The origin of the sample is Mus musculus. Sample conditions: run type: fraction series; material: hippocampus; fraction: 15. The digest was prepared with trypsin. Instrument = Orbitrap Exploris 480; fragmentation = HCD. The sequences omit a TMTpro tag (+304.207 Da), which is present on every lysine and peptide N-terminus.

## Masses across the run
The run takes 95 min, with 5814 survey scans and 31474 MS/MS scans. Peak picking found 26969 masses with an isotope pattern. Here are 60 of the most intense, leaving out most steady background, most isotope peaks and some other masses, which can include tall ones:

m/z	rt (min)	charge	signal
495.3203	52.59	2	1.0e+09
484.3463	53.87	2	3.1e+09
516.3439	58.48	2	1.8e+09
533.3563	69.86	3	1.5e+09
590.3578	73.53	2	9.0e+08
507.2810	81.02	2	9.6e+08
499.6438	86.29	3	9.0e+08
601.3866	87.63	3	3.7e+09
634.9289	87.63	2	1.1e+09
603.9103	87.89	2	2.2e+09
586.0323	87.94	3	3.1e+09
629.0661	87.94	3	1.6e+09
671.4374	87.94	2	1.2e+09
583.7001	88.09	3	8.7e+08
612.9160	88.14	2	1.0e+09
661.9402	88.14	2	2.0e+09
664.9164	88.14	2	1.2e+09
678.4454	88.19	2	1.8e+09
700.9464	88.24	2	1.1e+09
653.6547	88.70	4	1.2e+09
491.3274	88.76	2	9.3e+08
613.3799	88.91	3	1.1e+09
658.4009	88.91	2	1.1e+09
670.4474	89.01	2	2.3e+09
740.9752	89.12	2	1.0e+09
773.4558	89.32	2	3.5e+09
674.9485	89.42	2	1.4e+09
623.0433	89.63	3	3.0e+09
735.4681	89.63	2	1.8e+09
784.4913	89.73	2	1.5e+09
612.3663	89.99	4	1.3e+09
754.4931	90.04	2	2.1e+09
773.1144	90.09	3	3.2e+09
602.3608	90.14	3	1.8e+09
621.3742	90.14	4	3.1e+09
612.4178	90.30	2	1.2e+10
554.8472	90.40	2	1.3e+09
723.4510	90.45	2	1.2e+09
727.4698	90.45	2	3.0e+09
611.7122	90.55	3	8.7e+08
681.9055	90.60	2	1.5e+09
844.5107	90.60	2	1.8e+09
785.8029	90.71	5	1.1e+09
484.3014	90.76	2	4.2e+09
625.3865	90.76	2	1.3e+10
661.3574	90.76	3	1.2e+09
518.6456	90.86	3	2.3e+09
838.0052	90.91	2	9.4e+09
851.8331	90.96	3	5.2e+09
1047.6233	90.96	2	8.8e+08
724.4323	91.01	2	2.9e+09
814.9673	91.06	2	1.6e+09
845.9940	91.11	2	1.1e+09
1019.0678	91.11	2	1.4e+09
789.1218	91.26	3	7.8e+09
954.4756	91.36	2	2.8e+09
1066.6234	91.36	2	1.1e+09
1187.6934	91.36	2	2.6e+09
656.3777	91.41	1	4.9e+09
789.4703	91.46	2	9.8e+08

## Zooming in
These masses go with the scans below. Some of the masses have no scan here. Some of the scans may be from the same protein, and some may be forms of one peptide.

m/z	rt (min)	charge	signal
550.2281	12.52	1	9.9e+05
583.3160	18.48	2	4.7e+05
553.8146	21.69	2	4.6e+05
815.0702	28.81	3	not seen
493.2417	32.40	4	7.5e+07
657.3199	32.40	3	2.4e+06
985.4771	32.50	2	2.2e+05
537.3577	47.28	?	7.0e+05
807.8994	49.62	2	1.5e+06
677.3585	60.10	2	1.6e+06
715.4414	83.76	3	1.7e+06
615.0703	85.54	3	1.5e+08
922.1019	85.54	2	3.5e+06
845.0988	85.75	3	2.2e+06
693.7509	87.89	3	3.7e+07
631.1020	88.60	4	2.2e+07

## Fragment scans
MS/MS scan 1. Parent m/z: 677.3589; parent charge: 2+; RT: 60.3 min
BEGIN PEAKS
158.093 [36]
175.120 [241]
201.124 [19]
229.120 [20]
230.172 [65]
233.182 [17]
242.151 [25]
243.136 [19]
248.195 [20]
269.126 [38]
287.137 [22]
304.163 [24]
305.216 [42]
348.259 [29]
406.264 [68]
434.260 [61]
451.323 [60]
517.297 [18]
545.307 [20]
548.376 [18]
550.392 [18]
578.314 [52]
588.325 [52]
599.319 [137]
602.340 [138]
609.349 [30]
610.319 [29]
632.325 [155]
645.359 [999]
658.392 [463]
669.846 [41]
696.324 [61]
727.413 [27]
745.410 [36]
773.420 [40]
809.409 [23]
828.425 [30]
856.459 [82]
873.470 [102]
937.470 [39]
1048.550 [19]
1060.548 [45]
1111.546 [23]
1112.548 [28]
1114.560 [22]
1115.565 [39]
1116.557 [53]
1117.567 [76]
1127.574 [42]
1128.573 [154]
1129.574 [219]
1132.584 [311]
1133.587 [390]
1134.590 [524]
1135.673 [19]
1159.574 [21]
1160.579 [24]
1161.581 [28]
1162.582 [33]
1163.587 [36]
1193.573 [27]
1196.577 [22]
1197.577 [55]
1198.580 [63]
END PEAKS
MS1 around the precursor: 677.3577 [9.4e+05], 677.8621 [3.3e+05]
Identified fragments:
645.359 → p-CH4SO++
658.392 → y(5)
175.120 → y(1)
632.325 → b(3)-CH4SO
873.470 → b(5)-CH4SO
856.459 → y(7)-CH4SO
406.264 → a(1)
434.260 → b(1)
696.324 → b(3)
305.216 → whole tag
773.420 → y(6)
937.470 → b(5)
158.093 → y(1)-NH3
1163.587 → b(7)-H2O M+2
745.410 → b(4)-CH4SO
1162.582 → b(7)-H2O M+1
1161.581 → b(7)-H2O
304.163 → y(2)
809.409 → b(4)
287.137 → y(2)-NH3
545.307 → y(4)
517.297 → b(2)-CH4SO
Possible peptides:
  EM[+15.9949]DLQIER - high, 99%
Protein: Protein phosphatase 1H (Ppm1h, Q3UYC0)

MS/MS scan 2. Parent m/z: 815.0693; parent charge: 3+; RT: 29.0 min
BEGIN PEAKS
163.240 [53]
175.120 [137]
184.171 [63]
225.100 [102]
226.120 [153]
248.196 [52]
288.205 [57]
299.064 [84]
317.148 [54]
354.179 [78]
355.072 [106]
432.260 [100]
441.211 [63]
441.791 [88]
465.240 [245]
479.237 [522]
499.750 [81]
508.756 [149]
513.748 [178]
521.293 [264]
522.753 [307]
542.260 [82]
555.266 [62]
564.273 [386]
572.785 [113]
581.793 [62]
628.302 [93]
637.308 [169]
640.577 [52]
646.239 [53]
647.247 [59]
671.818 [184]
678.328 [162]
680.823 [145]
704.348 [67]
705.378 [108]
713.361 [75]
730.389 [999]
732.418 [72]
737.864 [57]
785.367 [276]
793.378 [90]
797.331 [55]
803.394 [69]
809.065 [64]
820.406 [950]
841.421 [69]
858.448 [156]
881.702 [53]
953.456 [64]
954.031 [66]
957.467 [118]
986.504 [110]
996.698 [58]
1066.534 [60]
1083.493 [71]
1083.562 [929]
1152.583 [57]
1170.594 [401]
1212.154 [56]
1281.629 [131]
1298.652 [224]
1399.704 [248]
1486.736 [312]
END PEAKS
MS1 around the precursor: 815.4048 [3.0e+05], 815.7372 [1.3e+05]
Identified fragments:
730.389 → y(7)
820.406 → b(5)
1083.562 → y(10)
479.237 → b(6)++
1170.594 → y(11)
564.273 → b(8)-H2O++
1486.736 → y(14)
522.753 → b(7)++
521.293 → b(2)
1399.704 → y(13)
1298.652 → y(12)
671.818 → b(10)-H2O++
513.748 → b(7)-H2O++
637.308 → b(9)++
858.448 → y(8)
226.120 → int. PQ
680.823 → b(10)++
175.120 → y(1)
1281.629 → y(12)-NH3
957.467 → b(6)
986.504 → y(9)
705.378 → b(4)
225.100 → int. HS
432.260 → y(4)
628.302 → b(9)-H2O++
793.378 → b(12)++
354.179 → int. PQQ
713.361 → y(7)-NH3
841.421 → y(8)-NH3
803.394 → y(15)-H2O++
809.065 → p-H2O+++
441.211 → int. QSPQ
1066.534 → y(10)-NH3
288.205 → y(2)
1152.583 → y(11)-H2O
317.148 → int. STQ
Possible peptides:
  SEPSDHSTQSPQQPSNGSLR - high, 99%
Protein: Tight junction protein 1 (Tjp1, P39447)

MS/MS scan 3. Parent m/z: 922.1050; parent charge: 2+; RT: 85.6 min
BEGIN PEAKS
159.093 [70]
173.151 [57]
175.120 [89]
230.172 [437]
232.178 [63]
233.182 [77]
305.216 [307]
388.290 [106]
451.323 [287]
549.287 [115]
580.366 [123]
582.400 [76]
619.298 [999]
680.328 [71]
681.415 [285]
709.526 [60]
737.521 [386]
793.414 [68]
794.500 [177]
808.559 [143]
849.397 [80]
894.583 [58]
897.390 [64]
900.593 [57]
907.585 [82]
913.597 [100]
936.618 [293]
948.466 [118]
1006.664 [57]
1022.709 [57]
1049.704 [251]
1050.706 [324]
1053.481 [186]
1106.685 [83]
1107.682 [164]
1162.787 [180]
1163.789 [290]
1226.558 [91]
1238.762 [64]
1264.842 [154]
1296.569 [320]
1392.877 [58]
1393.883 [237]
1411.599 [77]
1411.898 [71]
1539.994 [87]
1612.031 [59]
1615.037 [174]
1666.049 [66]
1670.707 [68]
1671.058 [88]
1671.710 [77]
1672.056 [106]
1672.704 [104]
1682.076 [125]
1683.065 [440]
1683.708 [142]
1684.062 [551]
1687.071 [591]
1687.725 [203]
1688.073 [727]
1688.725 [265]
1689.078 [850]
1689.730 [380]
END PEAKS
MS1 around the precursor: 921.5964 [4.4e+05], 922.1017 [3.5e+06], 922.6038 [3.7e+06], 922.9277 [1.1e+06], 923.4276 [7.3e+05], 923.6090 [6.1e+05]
Identified fragments:
737.521 → b(1)
1050.706 → b(4) M+1
305.216 → whole tag
936.618 → b(3)
451.323 → y(1)
681.415 → y(3)
1049.704 → b(4)
1162.787 → b(5)
794.500 → y(4)
808.559 → b(2)
580.366 → y(2)
1106.685 → y(7)
907.585 → y(5)
709.526 → a(1)
1392.877 → b(7)
Possible peptides:
  KAQIITEK - high, 99%
Protein: Reticulon-4 (Rtn4, Q99P72)

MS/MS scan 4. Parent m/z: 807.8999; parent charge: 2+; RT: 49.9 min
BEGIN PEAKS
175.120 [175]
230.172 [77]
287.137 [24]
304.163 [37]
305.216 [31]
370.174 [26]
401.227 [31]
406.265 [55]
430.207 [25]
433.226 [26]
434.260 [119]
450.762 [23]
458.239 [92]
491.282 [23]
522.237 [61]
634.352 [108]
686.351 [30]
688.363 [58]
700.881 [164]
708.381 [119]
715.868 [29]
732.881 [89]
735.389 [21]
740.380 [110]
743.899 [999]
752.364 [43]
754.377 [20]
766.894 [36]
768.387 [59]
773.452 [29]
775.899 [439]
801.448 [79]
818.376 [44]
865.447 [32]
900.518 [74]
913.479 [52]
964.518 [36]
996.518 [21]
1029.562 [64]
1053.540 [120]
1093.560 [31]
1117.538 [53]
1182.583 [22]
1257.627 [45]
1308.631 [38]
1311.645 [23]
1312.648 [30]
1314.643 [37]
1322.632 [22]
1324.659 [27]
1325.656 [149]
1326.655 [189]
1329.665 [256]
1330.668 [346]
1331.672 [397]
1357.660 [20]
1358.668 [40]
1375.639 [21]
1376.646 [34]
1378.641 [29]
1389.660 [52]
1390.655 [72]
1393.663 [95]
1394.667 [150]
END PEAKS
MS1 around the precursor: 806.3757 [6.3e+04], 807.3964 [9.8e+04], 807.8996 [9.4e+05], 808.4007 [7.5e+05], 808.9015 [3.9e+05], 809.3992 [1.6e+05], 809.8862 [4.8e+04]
Identified fragments:
775.899 → p-CH4SO++
175.120 → y(1)
434.260 → b(1)
458.239 → y(4)-CH4SO
801.448 → b(5)-CH4SO
900.518 → b(6)-CH4SO
1029.562 → b(7)-CH4SO
522.237 → y(4)
688.363 → b(4)-CH4SO
406.265 → a(1)
1117.538 → y(10)-CH4SO
913.479 → y(8)-CH4SO
752.364 → b(4)
304.163 → y(2)
964.518 → b(6)
865.447 → b(5)
1093.560 → b(7)
305.216 → whole tag
1312.648 → b(9) M+1
686.351 → y(6)-CH4SO
287.137 → y(2)-NH3
1311.645 → b(9)
491.282 → b(2)
Possible peptides:
  EGM[+15.9949]NIVEAM[+15.9949]ER - fairly high, 90%
Protein: Peptidyl-prolyl cis-trans isomerase A (Ppia, P17742)

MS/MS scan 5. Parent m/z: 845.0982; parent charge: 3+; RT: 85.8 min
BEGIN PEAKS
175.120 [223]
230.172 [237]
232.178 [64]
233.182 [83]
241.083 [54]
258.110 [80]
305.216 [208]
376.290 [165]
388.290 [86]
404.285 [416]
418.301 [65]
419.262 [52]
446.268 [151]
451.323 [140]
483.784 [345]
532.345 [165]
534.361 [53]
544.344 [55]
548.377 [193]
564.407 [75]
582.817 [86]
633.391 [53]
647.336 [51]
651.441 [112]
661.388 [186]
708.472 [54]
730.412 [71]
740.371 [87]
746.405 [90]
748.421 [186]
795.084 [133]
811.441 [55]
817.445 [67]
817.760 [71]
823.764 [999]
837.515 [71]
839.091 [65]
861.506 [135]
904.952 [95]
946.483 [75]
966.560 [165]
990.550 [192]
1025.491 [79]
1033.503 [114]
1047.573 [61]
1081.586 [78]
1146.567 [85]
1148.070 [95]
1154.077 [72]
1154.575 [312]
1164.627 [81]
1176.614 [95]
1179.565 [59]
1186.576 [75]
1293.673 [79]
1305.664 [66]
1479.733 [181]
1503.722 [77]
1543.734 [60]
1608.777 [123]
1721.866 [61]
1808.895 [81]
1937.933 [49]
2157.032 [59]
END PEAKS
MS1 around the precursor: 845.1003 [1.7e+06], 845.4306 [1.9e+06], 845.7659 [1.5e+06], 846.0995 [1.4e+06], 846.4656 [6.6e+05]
Identified fragments:
823.764 → p-CH4SO+++
404.285 → b(1)
483.784 → y(5)++
175.120 → y(1)
305.216 → whole tag
990.550 → b(6)
748.421 → b(4)
661.388 → b(3)
1479.733 → y(10)-CH4SO
532.345 → b(2)
376.290 → a(1)
966.560 → y(5)
861.506 → b(5)
1608.777 → y(11)-CH4SO
1176.614 → b(8)
1164.627 → y(7)-CH4SO
1808.895 → y(13)-CH4SO
1293.673 → y(8)-CH4SO
1081.586 → y(6)
1503.722 → b(11)-CH4SO
730.412 → b(4)-H2O
837.515 → y(4)
1305.664 → b(9)
839.091 → p-H2O+++
1047.573 → b(7)
1721.866 → y(12)-CH4SO
1543.734 → y(10)
708.472 → y(3)
633.391 → a(3)
419.262 → y(4)++
1937.933 → y(14)-CH4SO
Possible peptides:
  VQESLEGEEM[+15.9949]DEETKR - high, 99%
Protein: Zinc finger FYVE domain-containing protein 1 (Zfyve1, Q810J8)

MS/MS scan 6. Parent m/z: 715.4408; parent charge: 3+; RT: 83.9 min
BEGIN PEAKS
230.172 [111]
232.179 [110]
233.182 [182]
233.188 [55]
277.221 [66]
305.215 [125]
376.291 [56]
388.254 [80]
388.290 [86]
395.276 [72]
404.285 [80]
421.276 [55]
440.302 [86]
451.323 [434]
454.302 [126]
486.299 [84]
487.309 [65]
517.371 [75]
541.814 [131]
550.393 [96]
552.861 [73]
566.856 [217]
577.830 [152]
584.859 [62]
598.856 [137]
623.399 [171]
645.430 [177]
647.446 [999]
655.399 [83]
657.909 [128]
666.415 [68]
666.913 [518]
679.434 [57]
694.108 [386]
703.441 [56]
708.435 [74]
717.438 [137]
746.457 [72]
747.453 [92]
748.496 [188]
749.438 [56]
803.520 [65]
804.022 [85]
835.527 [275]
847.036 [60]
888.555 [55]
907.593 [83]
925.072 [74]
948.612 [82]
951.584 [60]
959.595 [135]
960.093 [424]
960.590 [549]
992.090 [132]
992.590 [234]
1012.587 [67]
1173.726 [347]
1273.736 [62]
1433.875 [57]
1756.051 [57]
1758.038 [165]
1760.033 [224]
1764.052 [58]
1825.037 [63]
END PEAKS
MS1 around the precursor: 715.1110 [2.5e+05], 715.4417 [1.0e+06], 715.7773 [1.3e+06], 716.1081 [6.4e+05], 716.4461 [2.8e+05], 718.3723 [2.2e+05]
Identified fragments:
647.446 → y(3)
451.323 → y(1)
694.108 → p-CH4SO+++
1173.726 → y(9)
835.527 → y(5)
748.496 → y(4)
598.856 → b(6)++
305.215 → whole tag
550.393 → y(2)
804.022 → y(10)++ M+1
486.299 → b(3)++
907.593 → b(3)-CH4SO
655.399 → b(7)++
948.612 → y(6)
803.520 → y(10)++
847.036 → y(11)++
1433.875 → b(9)-CH4SO
749.438 → b(9)++
Possible peptides:
  M[+15.9949]SKPGAISTPVK - high, 99%
Protein: Tight junction protein 1 (Tjp1, P39447)

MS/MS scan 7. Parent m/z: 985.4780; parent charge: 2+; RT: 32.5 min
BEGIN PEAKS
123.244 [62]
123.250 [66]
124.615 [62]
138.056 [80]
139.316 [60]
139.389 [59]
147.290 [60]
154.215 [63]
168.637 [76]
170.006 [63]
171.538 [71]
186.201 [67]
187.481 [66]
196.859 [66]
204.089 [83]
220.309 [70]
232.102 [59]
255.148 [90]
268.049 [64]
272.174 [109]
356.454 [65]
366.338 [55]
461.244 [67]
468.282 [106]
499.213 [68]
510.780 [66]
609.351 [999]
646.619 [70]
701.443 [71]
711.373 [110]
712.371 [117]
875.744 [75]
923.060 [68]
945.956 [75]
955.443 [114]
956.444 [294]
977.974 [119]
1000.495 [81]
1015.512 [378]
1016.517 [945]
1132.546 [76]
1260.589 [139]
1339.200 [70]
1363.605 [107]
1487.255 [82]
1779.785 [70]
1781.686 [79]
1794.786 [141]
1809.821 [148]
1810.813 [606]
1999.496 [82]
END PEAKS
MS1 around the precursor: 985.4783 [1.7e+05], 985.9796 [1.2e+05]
Identified fragments:
609.351 → y(5)
1015.512 → y(9)
955.443 → b(5)
711.373 → b(3)
272.174 → y(2)
468.282 → b(1)
255.148 → y(2)-NH3
Possible peptides:
  YQDEDGPHDHSLPR - fairly high, 90%
Protein: Disks large homolog 2 (Dlg2, Q91XM9)

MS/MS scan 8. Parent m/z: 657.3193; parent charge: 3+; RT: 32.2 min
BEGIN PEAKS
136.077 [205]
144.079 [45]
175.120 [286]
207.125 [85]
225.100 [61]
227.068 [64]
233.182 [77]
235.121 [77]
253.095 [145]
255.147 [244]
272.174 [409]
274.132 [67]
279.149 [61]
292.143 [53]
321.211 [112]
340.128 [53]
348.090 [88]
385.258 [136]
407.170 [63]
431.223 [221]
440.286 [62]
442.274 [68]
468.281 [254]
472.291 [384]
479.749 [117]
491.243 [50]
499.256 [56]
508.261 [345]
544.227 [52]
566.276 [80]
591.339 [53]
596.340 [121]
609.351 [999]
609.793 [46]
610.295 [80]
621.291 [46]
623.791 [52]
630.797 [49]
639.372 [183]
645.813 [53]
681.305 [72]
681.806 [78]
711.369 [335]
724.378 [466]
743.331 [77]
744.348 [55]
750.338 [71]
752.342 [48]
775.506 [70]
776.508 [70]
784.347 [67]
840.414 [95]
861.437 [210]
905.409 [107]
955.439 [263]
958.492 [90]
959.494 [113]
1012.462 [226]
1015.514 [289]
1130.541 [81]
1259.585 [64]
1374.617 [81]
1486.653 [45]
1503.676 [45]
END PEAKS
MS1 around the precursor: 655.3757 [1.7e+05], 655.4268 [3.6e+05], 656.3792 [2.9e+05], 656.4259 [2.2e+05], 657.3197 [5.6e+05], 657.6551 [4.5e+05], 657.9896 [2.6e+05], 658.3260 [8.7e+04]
The same neutral mass as scan 7, at another charge and at about the same time. The peaks in common include that scan's b(1), b(3), b(5), y(2), y(5) and y(9).
Identified fragments:
609.351 → y(5)
724.378 → y(6)
272.174 → y(2)
472.291 → y(4)
508.261 → y(9)++
711.369 → b(3)
1015.514 → y(9)
175.120 → y(1)
955.439 → b(5)
468.281 → b(1)
255.147 → y(2)-NH3
1012.462 → b(6)
431.223 → y(7)++
861.437 → y(7)
136.077 → imm Y
253.095 → int. HD
385.258 → y(3)
596.340 → b(2)
479.749 → y(8)++
840.414 → b(4)
958.492 → y(8)
207.125 → int. PH-CO
1374.617 → y(12)
1130.541 → y(10)
681.806 → b(9)++ M+1
235.121 → int. PH
743.331 → y(13)-NH3++
681.305 → b(9)++
784.347 → b(11)-H2O++
1259.585 → y(11)
407.170 → int. DGPH
440.286 → a(1)
225.100 → int. HS
499.256 → y(9)-H2O++
292.143 → int. GPH
591.339 → y(5)-H2O
340.128 → int. DHS
623.791 → b(8)++
621.291 → y(11)-H2O++
Possible peptides:
  YQDEDGPHDHSLPR - high, 99%
Protein: Disks large homolog 2 (Dlg2, Q91XM9)

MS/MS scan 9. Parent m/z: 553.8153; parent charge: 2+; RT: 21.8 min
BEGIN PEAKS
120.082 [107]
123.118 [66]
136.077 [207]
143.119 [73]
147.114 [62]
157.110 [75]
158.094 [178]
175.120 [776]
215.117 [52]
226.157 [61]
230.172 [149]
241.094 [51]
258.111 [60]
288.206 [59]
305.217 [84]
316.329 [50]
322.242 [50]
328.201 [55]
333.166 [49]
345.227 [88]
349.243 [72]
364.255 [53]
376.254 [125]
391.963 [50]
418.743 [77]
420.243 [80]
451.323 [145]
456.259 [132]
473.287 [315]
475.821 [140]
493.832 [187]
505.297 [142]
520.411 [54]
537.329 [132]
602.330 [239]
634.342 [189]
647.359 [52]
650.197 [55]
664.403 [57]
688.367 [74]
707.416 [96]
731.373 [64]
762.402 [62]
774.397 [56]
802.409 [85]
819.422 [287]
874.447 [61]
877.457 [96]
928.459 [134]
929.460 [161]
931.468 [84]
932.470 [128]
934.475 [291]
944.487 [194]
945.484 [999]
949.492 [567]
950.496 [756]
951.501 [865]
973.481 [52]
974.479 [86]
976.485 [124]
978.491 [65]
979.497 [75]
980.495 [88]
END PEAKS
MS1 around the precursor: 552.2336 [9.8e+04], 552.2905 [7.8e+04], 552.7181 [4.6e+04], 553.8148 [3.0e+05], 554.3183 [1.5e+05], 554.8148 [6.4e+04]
Identified fragments:
175.120 → y(1)
473.287 → y(4)
819.422 → b(5)
602.330 → y(5)
634.342 → b(3)
158.094 → y(1)-NH3
505.297 → b(2)
456.259 → y(4)-NH3
376.254 → b(1)
345.227 → y(3)
305.217 → whole tag
157.110 → y(1)-H2O
731.373 → y(6)
762.402 → b(4)
288.206 → y(2)
328.201 → y(3)-NH3
Possible peptides:
  AEEQGLR - high, 98%
Protein: Ankyrin repeat domain-containing protein SOWAHA (Sowaha, Q8BLS7)

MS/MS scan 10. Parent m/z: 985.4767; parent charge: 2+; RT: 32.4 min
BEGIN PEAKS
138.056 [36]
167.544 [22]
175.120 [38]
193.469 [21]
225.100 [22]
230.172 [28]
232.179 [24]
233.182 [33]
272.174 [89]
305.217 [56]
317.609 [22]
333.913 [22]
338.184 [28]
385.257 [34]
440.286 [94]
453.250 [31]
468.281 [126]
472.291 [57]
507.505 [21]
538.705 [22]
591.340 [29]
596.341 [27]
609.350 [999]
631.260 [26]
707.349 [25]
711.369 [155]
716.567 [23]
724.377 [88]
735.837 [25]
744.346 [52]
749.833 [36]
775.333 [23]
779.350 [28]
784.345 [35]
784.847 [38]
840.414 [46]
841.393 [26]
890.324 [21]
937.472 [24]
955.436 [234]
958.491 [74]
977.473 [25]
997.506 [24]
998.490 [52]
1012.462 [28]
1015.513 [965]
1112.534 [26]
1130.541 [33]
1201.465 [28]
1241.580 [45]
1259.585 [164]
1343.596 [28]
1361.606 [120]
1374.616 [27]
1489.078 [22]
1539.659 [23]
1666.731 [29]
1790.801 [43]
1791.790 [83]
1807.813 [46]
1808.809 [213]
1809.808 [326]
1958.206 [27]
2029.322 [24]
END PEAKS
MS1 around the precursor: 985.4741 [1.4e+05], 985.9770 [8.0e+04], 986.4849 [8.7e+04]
The same precursor as scan 7 and at about the same time. Shared peaks include scan 7's b(1), b(3), b(5), y(2), y(5) and y(9).
Identified fragments:
609.350 → y(5)
1015.513 → y(9)
955.436 → b(5)
1259.585 → y(11)
711.369 → b(3)
468.281 → b(1)
1361.606 → b(9)
440.286 → a(1)
272.174 → y(2)
724.377 → y(6)
958.491 → y(8)
472.291 → y(4)
305.217 → whole tag
998.490 → y(9)-NH3
840.414 → b(4)
1241.580 → y(11)-H2O
175.120 → y(1)
784.847 → b(11)-H2O++ M+1
749.833 → b(10)++
784.345 → b(11)-H2O++
385.257 → y(3)
1130.541 → y(10)
591.340 → y(5)-H2O
338.184 → int. HSL
1012.462 → b(6)
1343.596 → b(9)-H2O
1374.616 → y(12)
596.341 → b(2)
1112.534 → y(10)-H2O
707.349 → y(6)-NH3
997.506 → y(9)-H2O
225.100 → int. HS
Possible peptides:
  YQDEDGPHDHSLPR - high, 99%
Protein: Disks large homolog 2 (Dlg2, Q91XM9)

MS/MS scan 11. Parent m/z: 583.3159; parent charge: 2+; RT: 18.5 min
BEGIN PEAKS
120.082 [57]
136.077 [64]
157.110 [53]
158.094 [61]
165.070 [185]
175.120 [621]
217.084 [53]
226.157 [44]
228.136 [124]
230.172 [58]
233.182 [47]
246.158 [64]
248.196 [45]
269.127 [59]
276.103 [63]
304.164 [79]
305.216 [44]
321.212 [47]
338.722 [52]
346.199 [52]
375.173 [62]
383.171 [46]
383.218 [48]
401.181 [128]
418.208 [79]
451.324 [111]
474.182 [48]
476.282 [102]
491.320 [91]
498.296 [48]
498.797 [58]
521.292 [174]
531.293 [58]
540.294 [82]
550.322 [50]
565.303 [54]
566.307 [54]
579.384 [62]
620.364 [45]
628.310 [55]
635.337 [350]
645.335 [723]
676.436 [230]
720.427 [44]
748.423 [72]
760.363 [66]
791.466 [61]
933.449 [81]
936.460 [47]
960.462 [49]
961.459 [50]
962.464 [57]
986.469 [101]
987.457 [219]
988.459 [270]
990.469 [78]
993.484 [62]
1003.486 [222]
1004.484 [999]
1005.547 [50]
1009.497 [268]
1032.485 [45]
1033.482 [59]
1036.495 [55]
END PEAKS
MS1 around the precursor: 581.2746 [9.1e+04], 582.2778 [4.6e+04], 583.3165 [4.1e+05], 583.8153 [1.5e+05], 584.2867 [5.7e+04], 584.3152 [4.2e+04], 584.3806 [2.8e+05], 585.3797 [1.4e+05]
Identified fragments:
645.335 → y(5)
175.120 → y(1)
635.337 → b(3)
521.292 → b(2)
401.181 → y(3)-NH3
418.208 → y(3)
304.164 → y(2)
748.423 → b(4)
760.363 → y(6)
158.094 → y(1)-NH3
531.293 → y(4)
628.310 → y(5)-NH3
157.110 → y(1)-H2O
305.216 → whole tag
720.427 → a(4)
Possible peptides:
  TDNINER - high, 99%
Protein: Intersectin-2 (Itsn2, Q9Z0R6)

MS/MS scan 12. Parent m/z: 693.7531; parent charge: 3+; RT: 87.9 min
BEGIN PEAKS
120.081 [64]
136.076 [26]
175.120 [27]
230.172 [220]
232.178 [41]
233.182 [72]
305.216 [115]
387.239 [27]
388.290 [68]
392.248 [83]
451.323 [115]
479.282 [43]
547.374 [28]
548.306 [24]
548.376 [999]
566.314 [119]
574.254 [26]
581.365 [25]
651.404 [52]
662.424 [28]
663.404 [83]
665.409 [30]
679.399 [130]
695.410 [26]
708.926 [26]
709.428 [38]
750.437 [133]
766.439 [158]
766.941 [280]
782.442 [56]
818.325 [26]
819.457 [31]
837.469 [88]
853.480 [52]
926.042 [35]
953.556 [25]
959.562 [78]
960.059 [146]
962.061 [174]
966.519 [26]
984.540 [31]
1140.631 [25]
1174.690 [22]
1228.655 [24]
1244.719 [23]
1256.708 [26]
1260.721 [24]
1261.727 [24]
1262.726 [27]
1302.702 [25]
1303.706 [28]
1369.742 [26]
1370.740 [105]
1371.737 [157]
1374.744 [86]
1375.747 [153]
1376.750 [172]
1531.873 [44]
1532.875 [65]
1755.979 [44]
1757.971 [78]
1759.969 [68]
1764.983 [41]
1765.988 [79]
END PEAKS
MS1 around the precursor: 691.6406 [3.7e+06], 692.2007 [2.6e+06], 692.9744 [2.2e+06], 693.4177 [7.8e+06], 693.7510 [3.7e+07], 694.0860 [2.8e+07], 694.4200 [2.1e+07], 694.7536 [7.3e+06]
Identified fragments:
548.376 → y(2)
766.941 → b(9)++ M+1
766.439 → b(9)++
750.437 → b(5)
679.399 → b(4)
566.314 → b(3)
305.216 → whole tag
451.323 → y(1)
837.469 → b(6)
392.248 → b(1)
663.404 → y(3)
1532.875 → b(9) M+1
120.081 → imm F
782.442 → int. SFKD
651.404 → a(4)
1531.873 → b(9)
479.282 → b(2)
709.428 → b(8)++ M+1
984.540 → b(7)
819.457 → b(6)-H2O
665.409 → y(6)++
695.410 → int. FKD
708.926 → b(8)++
548.306 → b(3)-H2O
Possible peptides:
  SSSIASFKDPK - high, 99%
Protein: Plastin-2 (Lcp1, Q61233)

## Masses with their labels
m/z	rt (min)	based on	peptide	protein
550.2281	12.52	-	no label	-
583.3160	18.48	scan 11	TDNINER	Itsn2
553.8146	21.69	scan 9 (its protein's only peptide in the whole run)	AEEQGLR	Sowaha (rests on one peptide)
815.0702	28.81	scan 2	SEPSDHSTQSPQQPSNGSLR	Tjp1
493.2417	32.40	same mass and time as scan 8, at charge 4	YQDEDGPHDHSLPR	Dlg2
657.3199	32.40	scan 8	YQDEDGPHDHSLPR	Dlg2
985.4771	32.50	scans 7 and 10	YQDEDGPHDHSLPR	Dlg2
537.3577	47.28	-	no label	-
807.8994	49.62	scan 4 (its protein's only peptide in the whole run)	EGM[+15.9949]NIVEAM[+15.9949]ER	Ppia (rests on one peptide)
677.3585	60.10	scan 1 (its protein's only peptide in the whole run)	EM[+15.9949]DLQIER	Ppm1h (rests on one peptide)
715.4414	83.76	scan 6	M[+15.9949]SKPGAISTPVK	Tjp1
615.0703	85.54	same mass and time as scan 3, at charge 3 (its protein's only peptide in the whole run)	KAQIITEK	Rtn4 (rests on one peptide)
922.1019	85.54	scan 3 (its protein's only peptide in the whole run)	KAQIITEK	Rtn4 (rests on one peptide)
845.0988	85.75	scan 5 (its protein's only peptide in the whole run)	VQESLEGEEM[+15.9949]DEETKR	Zfyve1 (rests on one peptide)
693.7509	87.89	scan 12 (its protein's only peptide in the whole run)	SSSIASFKDPK	Lcp1 (rests on one peptide)
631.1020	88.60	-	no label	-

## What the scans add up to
- Scans 2 and 6: 2 peptides of Tight junction protein 1 (Tjp1, P39447). These scans cover residues 320-339 and 346-357 of its 1745 residues.